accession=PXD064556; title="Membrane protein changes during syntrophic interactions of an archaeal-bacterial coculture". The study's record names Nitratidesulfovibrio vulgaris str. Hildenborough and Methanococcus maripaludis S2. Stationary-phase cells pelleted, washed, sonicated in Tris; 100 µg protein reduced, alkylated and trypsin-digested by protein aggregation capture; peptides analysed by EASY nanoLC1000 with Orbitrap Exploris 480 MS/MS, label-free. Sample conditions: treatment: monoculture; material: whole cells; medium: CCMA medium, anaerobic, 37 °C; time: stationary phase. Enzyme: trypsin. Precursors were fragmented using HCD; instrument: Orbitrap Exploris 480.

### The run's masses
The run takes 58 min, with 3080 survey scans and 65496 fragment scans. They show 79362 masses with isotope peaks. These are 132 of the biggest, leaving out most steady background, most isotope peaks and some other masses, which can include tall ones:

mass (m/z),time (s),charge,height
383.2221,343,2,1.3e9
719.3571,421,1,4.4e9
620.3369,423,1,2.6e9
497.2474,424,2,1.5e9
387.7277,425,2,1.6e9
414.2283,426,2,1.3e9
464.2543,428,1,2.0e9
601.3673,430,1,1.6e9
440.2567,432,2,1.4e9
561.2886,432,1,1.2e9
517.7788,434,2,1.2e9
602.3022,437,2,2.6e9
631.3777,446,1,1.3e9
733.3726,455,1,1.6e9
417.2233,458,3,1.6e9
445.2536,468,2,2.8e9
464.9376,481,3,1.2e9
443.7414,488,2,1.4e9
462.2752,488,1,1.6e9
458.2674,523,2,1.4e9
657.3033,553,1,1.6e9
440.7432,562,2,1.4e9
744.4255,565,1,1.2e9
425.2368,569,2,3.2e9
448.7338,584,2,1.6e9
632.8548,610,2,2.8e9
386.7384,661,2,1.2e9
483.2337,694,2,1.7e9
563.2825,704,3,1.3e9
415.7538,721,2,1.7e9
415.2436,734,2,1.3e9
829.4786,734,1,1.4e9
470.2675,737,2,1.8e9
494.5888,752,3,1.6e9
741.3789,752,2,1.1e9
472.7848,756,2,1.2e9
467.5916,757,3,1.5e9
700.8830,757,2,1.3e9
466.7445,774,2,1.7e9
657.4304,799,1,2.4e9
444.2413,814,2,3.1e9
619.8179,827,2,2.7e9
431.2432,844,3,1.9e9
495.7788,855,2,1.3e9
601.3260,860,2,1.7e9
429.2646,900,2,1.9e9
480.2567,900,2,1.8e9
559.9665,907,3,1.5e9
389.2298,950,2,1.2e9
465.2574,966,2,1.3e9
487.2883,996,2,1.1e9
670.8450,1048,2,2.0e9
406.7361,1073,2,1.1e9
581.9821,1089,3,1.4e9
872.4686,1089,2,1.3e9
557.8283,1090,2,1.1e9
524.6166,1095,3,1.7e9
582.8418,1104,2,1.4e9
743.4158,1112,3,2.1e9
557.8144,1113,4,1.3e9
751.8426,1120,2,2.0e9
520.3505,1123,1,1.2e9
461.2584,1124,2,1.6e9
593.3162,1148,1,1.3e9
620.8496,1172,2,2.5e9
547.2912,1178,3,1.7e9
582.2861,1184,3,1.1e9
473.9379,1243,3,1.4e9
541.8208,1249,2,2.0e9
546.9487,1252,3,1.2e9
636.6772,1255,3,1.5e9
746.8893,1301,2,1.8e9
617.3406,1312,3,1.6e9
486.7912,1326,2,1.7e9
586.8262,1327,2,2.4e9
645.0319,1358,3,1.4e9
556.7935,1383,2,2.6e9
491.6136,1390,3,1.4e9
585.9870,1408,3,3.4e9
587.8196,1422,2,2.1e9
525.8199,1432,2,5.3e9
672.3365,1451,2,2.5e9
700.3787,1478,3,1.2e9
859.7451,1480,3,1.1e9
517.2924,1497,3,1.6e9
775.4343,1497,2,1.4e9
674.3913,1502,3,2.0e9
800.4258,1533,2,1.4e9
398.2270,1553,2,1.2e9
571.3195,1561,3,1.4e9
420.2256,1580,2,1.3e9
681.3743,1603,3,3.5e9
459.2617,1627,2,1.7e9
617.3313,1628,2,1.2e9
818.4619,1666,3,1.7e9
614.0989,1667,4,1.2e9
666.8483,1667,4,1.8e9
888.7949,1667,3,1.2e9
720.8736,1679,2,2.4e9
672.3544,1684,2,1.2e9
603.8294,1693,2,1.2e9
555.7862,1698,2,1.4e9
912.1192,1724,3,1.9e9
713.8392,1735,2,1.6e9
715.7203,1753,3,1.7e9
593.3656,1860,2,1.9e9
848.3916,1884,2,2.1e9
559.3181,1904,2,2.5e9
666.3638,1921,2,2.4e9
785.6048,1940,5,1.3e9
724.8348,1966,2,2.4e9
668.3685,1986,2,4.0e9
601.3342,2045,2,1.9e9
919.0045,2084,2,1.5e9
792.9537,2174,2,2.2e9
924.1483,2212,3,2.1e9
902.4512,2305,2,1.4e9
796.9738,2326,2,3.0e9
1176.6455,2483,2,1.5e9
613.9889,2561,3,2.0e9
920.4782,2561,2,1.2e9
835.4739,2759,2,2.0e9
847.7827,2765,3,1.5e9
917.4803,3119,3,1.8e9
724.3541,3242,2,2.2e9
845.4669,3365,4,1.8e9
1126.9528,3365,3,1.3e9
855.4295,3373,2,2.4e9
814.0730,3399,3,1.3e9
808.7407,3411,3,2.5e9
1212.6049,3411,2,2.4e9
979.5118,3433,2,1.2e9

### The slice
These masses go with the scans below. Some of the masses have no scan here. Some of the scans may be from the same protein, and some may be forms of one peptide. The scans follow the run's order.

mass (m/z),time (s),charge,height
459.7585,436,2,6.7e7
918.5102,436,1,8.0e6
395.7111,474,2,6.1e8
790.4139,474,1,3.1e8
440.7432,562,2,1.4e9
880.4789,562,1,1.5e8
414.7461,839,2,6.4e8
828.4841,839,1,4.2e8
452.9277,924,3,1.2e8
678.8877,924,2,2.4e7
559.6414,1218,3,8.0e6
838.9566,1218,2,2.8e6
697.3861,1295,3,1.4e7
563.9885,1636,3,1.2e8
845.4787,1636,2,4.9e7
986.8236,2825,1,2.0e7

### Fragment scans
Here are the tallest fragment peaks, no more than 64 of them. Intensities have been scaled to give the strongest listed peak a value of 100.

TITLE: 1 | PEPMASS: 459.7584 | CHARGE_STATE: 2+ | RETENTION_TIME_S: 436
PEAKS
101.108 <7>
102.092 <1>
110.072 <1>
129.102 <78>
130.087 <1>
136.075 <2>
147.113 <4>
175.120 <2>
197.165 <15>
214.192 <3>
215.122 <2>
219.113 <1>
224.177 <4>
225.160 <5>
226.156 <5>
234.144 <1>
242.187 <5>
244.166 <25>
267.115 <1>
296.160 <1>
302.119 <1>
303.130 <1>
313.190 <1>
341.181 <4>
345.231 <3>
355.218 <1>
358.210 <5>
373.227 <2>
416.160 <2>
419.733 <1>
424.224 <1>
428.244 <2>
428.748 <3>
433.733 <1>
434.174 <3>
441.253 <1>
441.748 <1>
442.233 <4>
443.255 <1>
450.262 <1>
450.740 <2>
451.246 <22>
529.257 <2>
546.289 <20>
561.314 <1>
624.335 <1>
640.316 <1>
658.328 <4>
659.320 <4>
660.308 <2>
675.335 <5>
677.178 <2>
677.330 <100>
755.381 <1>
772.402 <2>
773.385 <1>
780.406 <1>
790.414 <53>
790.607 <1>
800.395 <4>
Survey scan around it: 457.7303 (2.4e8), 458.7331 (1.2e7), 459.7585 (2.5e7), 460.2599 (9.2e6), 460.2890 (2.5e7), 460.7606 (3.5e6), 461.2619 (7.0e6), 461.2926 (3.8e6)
Fragment assignments:
101.11: a1
129.10: y1-H2O
130.09: y1-NH3
147.11: y1
214.19: a2
224.18: b2-H2O
225.16: b2-NH3
226.16: y2-H2O
242.19: b2
244.17: y2
303.13: internal STN
341.18: y3-NH3
345.23: a3
355.22: b3-H2O
358.21: y3
373.23: b3
434.17: internal MSTN
442.23: y4-NH3
451.25: precursor-NH3 2+
546.29: y5
658.33: b6-NH3
659.32: y6-H2O
660.31: y6-NH3
677.33: y6
755.38: b7-NH3
772.40: b7
773.39: y7-NH3
790.41: y7
Hits:
1. KIMSTNPK - near certain, 99%
Protein: Large ribosomal subunit protein eL18 (rpl18e, Q6LXM7)

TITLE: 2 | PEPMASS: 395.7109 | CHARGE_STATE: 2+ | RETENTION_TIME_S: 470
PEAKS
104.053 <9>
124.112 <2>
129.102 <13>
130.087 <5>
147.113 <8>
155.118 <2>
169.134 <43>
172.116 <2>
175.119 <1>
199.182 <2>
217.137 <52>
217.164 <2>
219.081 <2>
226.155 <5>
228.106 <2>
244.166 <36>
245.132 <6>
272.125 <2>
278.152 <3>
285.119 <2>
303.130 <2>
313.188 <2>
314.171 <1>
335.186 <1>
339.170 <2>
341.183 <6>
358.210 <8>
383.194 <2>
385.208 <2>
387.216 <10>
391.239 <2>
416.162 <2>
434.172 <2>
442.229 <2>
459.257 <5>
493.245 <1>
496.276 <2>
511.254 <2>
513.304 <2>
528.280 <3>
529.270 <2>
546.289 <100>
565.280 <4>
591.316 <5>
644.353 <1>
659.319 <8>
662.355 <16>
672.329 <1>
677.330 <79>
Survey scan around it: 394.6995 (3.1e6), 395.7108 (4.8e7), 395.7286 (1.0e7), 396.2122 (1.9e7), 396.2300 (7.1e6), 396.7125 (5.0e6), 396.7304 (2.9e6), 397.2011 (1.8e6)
Compared with scan 1, this peptide measures about 128.10 Da lighter. Shared peaks include that scan's y1, y2, y3, y5 and y6. Moved by the same mass: scan 1's b3 to 245.13 (b2 here).
Fragment assignments:
104.05: M immonium
129.10: y1-H2O
130.09: y1-NH3
147.11: y1
217.14: a2
219.08: internal MS
226.16: y2-H2O
244.17: y2
245.13: b2
285.12: internal STN-H2O
303.13: internal STN
339.17: y6 2+
341.18: y3-NH3
358.21: y3
434.17: internal MSTN
442.23: y4-NH3
459.26: y4
528.28: y5-H2O
546.29: y5
659.32: y6-H2O
677.33: y6
Hits:
1. IMSTNPK - near certain, 99%
Protein: Large ribosomal subunit protein eL18 (rpl18e, Q6LXM7)

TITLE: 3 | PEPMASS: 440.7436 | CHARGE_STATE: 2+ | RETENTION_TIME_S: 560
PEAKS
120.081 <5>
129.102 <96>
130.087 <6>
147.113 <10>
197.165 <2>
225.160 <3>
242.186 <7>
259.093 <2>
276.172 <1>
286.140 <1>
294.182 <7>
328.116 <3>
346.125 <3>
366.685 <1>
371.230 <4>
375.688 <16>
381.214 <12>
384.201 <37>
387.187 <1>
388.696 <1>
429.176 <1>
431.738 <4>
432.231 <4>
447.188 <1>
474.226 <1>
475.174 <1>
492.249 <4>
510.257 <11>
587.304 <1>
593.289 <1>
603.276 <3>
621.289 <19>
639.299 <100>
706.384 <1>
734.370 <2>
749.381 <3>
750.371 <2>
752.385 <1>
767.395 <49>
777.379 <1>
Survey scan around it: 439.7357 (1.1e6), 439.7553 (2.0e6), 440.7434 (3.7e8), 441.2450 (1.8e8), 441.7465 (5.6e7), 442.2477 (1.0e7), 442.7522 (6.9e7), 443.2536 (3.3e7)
Fragment assignments:
120.08: F immonium
129.10: y1-H2O
130.09: y1-NH3
147.11: y1
225.16: b2-NH3
242.19: b2
259.09: internal EE
276.17: y2-H2O
294.18: y2
328.12: internal EES-H2O
346.13: internal EES
371.23: b3
375.69: y6-NH3 2+
381.21: y3
384.20: y6 2+
387.19: internal KEE
431.74: precursor-H2O 2+
432.23: precursor-NH3 2+
492.25: y4-H2O
510.26: y4
587.30: b5
621.29: y5-H2O
639.30: y5
734.37: b6
749.38: y6-H2O
750.37: y6-NH3
767.40: y6
Hits:
1. LKEESFK - near certain, 99%
Protein: Large ribosomal subunit protein eL18 (rpl18e, Q6LXM7)

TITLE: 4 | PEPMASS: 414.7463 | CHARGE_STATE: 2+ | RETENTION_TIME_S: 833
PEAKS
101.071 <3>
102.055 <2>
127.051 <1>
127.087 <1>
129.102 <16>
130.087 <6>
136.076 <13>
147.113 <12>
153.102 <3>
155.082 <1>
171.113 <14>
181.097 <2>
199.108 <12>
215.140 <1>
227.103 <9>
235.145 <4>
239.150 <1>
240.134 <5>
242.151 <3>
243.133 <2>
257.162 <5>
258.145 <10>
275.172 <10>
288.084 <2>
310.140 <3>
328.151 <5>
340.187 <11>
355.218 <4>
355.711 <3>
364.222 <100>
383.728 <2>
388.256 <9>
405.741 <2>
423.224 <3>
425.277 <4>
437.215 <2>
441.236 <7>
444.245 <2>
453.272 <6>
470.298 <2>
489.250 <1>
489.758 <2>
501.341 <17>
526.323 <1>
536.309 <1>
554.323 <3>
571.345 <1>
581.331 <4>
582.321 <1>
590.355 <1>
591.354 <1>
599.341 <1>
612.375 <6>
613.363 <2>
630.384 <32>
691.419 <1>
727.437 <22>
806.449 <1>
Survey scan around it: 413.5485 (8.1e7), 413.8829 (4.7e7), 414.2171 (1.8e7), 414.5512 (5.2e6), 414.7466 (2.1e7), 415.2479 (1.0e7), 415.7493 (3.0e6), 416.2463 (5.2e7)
Fragment assignments:
101.07: Q immonium
102.06: E immonium
129.10: y1-H2O
130.09: y1-NH3
147.11: y1
171.11: a2
181.10: b2-H2O
199.11: b2
215.14: internal EL-CO
227.10: internal PE
242.15: internal IQ
243.13: internal EL
257.16: y2-H2O
258.15: y2-NH3
275.17: y2
310.14: b3-H2O
328.15: b3
340.19: internal PEL
355.22: y6-H2O 2+
355.71: y6-NH3 2+
364.22: y6 2+
388.26: y3
405.74: precursor-H2O 2+
423.22: b4-H2O
441.24: b4
453.27: internal PELI
501.34: y4
526.32: a5
536.31: b5-H2O
554.32: b5
581.33: internal PELIQ
612.38: y5-H2O
613.36: y5-NH3
630.38: y5
727.44: y6
Hits:
1. TPELIQK - near certain, 99%
Protein: Large ribosomal subunit protein eL18 (rpl18e, Q6LXM7)

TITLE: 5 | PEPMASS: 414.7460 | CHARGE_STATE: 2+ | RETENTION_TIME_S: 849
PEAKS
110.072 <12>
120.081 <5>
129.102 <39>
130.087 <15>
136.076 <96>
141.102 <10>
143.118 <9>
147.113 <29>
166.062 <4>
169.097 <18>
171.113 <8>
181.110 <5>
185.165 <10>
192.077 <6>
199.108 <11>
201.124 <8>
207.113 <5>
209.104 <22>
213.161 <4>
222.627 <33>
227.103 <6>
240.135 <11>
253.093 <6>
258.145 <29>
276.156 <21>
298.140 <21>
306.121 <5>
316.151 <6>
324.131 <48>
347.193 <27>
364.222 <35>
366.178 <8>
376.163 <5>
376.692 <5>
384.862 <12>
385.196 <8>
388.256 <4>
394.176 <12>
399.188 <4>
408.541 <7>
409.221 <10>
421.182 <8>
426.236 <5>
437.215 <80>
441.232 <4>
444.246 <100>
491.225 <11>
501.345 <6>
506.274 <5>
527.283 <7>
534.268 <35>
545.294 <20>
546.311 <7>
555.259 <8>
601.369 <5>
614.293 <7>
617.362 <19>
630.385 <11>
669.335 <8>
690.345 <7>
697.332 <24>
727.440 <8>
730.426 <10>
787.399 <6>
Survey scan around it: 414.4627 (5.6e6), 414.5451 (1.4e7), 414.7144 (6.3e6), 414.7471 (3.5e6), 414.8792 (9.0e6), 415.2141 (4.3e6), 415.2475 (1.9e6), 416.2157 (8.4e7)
The same precursor as scan 4 and at about the same time. Recurring here: scan 4's b2, b4, y1, y3, y4, y5, y6 and y6 2+.
Fragment assignments:
129.10: y1-H2O
130.09: y1-NH3
147.11: y1
171.11: a2
199.11: b2
258.15: y2-NH3
364.22: y6 2+
388.26: y3
441.23: b4
501.35: y4
630.39: y5
727.44: y6
Hits:
1. TPELIQK - near certain, 99%
Protein: Large ribosomal subunit protein eL18 (rpl18e, Q6LXM7)
Probably co-isolated: AHDLPYTPAEK/3 at m/z 414.54, with b2 209.10, y2 276.16, b3 324.13, y3 347.19, b4 437.22, y4 444.25, b5 534.27, y5 545.29, b6 697.33

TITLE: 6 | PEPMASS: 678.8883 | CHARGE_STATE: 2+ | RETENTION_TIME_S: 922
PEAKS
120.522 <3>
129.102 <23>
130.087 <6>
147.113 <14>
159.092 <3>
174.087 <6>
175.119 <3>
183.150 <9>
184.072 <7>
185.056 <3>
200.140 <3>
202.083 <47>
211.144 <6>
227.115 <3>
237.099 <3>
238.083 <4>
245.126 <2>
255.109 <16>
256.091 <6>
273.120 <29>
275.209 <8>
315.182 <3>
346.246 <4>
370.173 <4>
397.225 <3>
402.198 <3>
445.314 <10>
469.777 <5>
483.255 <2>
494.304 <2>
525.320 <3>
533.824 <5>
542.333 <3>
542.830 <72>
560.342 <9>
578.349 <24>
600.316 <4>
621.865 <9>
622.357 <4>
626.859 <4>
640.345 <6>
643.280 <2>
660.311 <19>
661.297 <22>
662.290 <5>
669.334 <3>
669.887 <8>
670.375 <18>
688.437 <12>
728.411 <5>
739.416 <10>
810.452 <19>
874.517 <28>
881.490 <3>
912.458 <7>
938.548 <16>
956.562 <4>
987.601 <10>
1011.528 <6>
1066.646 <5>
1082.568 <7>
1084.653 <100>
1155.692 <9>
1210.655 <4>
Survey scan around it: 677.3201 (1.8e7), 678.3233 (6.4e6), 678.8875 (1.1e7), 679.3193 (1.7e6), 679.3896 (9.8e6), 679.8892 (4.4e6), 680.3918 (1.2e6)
Fragment assignments:
129.10: y1-H2O
130.09: y1-NH3
147.11: y1
159.09: W immonium
174.09: a2
183.15: internal PI-CO
184.07: b2-H2O
185.06: b2-NH3
200.14: internal AK
202.08: b2
211.14: internal PI
245.13: a3
255.11: b3-H2O
256.09: b3-NH3
273.12: b3
275.21: y2
315.18: internal WK
346.25: y3
370.17: b4
397.23: internal PIW
445.31: y4
483.26: b5
494.30: y8 2+
525.32: internal PIWK
533.82: y9-H2O 2+
542.33: y5-H2O
542.83: y9 2+
560.34: y5
578.35: y10 2+
621.87: y11 2+
640.35: internal PIWKD
669.33: b6
669.89: precursor-H2O 2+
670.38: precursor-NH3 2+
688.44: y6
739.42: internal PIWKDV
874.52: y7
912.46: b8
987.60: y8
1011.53: b9
1066.65: y9-H2O
1082.57: b10
1084.65: y9
1155.69: y10
1210.66: b11
Hits:
1. NSAPIWKDVAKK - near certain, 99%
Protein: Large ribosomal subunit protein eL18 (rpl18e, Q6LXM7)

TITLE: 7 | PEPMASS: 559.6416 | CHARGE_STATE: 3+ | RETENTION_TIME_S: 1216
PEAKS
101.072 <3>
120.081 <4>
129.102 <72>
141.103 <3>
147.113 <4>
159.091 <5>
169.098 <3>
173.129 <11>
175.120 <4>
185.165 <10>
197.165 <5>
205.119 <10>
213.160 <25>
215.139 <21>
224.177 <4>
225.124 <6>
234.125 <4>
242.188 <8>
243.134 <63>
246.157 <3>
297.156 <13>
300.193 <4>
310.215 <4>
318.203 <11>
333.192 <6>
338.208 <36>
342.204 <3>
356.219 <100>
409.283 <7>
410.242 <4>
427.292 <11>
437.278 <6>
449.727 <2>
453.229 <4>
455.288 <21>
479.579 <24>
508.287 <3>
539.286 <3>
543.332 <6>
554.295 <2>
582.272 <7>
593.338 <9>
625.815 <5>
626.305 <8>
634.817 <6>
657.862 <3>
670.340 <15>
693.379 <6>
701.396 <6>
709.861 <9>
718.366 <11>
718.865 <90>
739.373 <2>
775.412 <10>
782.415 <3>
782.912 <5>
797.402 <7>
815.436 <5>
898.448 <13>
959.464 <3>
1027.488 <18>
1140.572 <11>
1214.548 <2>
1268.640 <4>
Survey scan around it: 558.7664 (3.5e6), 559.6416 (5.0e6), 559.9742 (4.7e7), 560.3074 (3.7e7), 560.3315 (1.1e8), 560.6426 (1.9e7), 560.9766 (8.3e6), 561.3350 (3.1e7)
Compared with scan 3, this peptide measures about 796.43 Da heavier. The peaks in common include scan 3's b2 and y1. Shifted by that mass, divided by the ion's charge: that scan's y6 2+ to 782.42 (y13 2+ here).
Fragment assignments:
120.08: F immonium
129.10: y1-H2O
147.11: y1
159.09: W immonium
224.18: b2-H2O
242.19: b2
333.19: y2
543.33: y4
701.40: y6
709.86: y12-NH3 2+
718.37: y12 2+
782.42: y13 2+
782.91: y13 2+ isotope
815.44: y7
Hits:
1. LKEESFKNSAPIWK - very likely, 90%
Protein: Large ribosomal subunit protein eL18 (rpl18e, Q6LXM7)
Probably co-isolated: KLPAQIETSKEFMR/3 at m/z 559.97, with y1 175.12, y3 453.23, y4 582.27, y6 797.40, y7 898.45, y8 1027.49, y9 1140.57, y10 1268.64

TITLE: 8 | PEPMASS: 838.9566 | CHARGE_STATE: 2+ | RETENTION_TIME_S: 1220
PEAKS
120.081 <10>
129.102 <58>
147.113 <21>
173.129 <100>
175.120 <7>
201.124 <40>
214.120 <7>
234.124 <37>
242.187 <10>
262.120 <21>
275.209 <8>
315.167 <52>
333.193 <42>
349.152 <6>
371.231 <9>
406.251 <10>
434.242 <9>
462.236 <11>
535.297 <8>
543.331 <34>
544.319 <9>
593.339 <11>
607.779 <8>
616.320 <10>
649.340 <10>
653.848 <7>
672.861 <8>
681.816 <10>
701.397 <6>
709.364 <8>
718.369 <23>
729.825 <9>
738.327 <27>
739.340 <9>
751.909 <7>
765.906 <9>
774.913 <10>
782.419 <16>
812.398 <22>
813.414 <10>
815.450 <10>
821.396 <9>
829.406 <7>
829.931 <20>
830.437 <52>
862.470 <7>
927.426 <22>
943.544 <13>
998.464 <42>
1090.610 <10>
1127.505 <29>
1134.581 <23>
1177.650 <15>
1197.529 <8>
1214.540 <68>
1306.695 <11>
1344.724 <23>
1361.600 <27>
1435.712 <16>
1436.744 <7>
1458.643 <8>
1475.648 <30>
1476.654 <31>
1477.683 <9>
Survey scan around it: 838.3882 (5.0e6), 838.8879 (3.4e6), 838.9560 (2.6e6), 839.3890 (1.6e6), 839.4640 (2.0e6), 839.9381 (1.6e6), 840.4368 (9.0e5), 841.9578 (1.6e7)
Same neutral mass as scan 7, at another charge and at about the same time. Recurring here: that scan's b2, y1, y2, y4, y6, y7, y12 2+ and y13 2+.
Fragment assignments:
120.08: F immonium
129.10: y1-H2O
147.11: y1
242.19: b2
333.19: y2
371.23: b3
543.33: y4
616.32: b11 2+
653.85: y11 2+
672.86: b12 2+
701.40: y6
709.36: y12-H2O 2+
718.37: y12 2+
765.91: b13 2+
782.42: y13 2+
815.45: y7
830.44: precursor-NH3 2+
862.47: b7
943.54: y8
1090.61: y9
1134.58: b10
1177.65: y10
1306.70: y11
1344.72: b12
1435.71: y12
Hits:
1. LKEESFKNSAPIWK - near certain, 99%
Protein: Large ribosomal subunit protein eL18 (rpl18e, Q6LXM7)

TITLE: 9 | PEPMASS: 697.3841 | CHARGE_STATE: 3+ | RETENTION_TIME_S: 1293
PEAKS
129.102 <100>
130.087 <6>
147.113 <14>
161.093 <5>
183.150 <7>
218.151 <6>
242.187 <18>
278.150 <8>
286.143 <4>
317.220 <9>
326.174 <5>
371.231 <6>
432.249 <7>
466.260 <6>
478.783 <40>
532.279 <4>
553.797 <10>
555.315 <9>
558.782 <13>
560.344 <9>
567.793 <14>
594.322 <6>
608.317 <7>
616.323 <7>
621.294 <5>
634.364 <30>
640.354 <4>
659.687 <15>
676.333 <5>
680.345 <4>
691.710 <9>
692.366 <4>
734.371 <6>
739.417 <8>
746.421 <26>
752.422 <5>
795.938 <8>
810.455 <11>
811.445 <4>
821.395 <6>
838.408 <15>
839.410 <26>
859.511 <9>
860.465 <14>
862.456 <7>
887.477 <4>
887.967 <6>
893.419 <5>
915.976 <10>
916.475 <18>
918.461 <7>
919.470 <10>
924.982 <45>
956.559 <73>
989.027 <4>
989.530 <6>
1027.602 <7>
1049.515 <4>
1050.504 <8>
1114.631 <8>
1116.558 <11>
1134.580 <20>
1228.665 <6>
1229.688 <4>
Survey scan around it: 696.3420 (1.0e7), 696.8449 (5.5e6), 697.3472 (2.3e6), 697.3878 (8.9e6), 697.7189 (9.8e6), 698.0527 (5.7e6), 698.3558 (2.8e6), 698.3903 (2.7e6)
Compared with scan 7, this peptide measures about 413.23 Da heavier. The peaks in common include scan 7's b2 and y1. Moved by the same mass, divided by the ion's charge: scan 7's y2 to 746.42 (y6 here), y4 to 956.56 (y8 here), y6 to 1114.63 (y10 here), y7 to 1228.67 (y11 here), y12 2+ to 924.98 (y16 2+ here).
Fragment assignments:
129.10: y1-H2O
130.09: y1-NH3
147.11: y1
218.15: y2
242.19: b2
286.14: internal DVA
317.22: y3
371.23: b3
432.25: y4
478.78: y8 2+
532.28: b9 2+
558.78: b10-H2O 2+
560.34: y5
567.79: b10 2+
616.32: b11 2+
659.69: y17 3+
691.71: precursor-NH3 3+
734.37: b6
739.42: internal PIWKDV
746.42: y6
752.42: y13 2+
795.94: y14 2+
859.51: y7
860.47: y15 2+
887.48: b15 2+
915.98: y16-H2O 2+
916.48: y16-NH3 2+
924.98: y16 2+
956.56: y8
989.03: y17 2+
989.53: y17 2+ isotope
1027.60: y9
1114.63: y10
1116.56: b10-H2O
1134.58: b10
1228.67: y11
Hits:
1. LKEESFKNSAPIWKDVAK - near certain, 99%
Protein: Large ribosomal subunit protein eL18 (rpl18e, Q6LXM7)

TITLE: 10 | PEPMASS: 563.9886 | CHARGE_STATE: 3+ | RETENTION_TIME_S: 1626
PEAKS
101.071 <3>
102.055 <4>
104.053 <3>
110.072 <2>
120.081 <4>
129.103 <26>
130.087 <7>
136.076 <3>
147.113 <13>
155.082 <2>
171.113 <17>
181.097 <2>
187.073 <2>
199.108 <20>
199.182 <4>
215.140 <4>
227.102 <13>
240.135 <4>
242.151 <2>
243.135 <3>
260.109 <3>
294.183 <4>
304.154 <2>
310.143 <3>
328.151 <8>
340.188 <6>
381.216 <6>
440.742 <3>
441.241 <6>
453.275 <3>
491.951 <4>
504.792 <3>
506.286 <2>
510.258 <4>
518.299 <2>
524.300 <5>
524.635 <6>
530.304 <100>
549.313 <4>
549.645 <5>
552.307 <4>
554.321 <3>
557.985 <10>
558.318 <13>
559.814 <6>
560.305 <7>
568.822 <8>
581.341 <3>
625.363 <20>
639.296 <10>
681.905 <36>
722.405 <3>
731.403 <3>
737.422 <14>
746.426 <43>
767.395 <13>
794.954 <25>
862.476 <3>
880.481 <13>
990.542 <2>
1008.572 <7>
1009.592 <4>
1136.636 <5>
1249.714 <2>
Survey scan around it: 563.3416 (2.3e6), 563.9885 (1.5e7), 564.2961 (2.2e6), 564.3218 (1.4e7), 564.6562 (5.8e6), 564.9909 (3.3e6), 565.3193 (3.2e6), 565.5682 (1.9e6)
Relative to scan 3, the neutral mass is about 809.47 Da heavier. Shared peaks include scan 3's y1, y2, y3, y4, y5 and y6.
Fragment assignments:
101.07: Q immonium
102.06: E immonium
120.08: F immonium
129.10: y1-H2O
130.09: y1-NH3
147.11: y1
171.11: a2
181.10: b2-H2O
199.11: b2
215.14: internal EL-CO
227.10: internal PE
242.15: internal IQ
243.14: internal EL
294.18: y2
310.14: b3-H2O
328.15: b3
340.19: internal PEL
381.22: y3
440.74: y7 2+
441.24: b4
453.28: b8-H2O 2+
504.79: y8 2+
510.26: y4
530.30: y13 3+
554.32: b5
557.99: precursor-H2O 3+
558.32: precursor-NH3 3+
559.81: y9-H2O 2+
560.31: y9-NH3 2+
568.82: y9 2+
625.36: y10 2+
639.30: y5
681.91: y11 2+
737.42: y12-H2O 2+
746.43: y12 2+
767.40: y6
794.95: y13 2+
862.48: y7-H2O
880.48: y7
1008.57: y8
1136.64: y9
1249.71: y10
Hits:
1. TPELIQKLKEESFK - near certain, 99%
Protein: Large ribosomal subunit protein eL18 (rpl18e, Q6LXM7)

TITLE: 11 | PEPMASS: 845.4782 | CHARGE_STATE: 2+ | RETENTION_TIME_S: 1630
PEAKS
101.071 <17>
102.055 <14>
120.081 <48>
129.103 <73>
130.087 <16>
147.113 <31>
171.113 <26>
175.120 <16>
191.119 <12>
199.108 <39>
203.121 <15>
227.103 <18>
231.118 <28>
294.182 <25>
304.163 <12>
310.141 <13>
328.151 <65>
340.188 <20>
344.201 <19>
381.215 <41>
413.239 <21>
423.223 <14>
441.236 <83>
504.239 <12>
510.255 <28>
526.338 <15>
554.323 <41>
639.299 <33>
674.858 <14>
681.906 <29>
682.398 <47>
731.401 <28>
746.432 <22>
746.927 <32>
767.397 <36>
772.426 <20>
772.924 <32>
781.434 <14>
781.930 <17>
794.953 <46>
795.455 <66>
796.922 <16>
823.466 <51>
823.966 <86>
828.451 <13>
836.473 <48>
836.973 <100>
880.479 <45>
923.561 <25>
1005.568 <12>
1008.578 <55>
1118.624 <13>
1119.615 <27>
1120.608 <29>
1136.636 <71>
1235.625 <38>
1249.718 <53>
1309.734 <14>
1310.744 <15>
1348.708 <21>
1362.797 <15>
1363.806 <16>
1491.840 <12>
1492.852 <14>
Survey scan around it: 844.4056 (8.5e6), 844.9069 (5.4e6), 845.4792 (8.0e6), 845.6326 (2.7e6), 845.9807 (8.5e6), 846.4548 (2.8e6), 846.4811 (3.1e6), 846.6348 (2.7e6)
Same neutral mass as scan 10, in a different charge state and at about the same time. Recurring here: scan 10's y6, y7, y8, y9, y10, y11 2+, y12 2+ and y13 2+.
Fragment assignments:
101.07: Q immonium
102.06: E immonium
120.08: F immonium
129.10: y1-H2O
130.09: y1-NH3
147.11: y1
171.11: a2
199.11: b2
227.10: internal PE
294.18: y2
310.14: b3-H2O
328.15: b3
340.19: internal PEL
381.22: y3
413.24: a4
423.22: b4-H2O
441.24: b4
510.26: y4
526.34: b9 2+
554.32: b5
639.30: y5
681.91: y11 2+
746.43: y12 2+
746.93: y12 2+ isotope
767.40: y6
772.43: b13 2+
772.92: b13 2+ isotope
794.95: y13 2+
795.46: y13 2+ isotope
836.47: precursor-H2O 2+
836.97: precursor-NH3 2+
880.48: y7
923.56: b8
1008.58: y8
1118.62: y9-H2O
1119.62: y9-NH3
1120.61: y9-NH3 isotope
1136.64: y9
1249.72: y10
1309.73: b11
1310.74: b11 isotope
1362.80: y11
1363.81: y11 isotope
1491.84: y12
1492.85: y12 isotope
Hits:
1. TPELIQKLKEESFK - near certain, 99%
Protein: Large ribosomal subunit protein eL18 (rpl18e, Q6LXM7)

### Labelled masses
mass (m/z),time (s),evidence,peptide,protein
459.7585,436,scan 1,KIMSTNPK,rpl18e
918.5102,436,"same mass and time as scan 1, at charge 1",KIMSTNPK,rpl18e
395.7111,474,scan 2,IMSTNPK,rpl18e
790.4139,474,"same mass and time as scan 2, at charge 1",IMSTNPK,rpl18e
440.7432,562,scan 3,LKEESFK,rpl18e
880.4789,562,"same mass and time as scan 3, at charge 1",LKEESFK,rpl18e
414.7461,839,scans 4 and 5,TPELIQK,rpl18e
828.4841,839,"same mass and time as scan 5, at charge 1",TPELIQK,rpl18e
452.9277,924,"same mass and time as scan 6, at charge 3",NSAPIWKDVAKK,rpl18e
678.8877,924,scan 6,NSAPIWKDVAKK,rpl18e
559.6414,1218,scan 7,LKEESFKNSAPIWK,rpl18e
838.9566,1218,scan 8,LKEESFKNSAPIWK,rpl18e
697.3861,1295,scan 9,LKEESFKNSAPIWKDVAK,rpl18e
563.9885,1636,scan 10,TPELIQKLKEESFK,rpl18e
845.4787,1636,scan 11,TPELIQKLKEESFK,rpl18e
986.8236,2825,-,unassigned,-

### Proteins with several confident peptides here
- Scans 1, 2, 3, 4, 5, 6, 7, 8, 9, 10 and 11: 8 peptides of Large ribosomal subunit protein eL18 (rpl18e, Q6LXM7). These scans cover residues 3-36 of its 120 residues.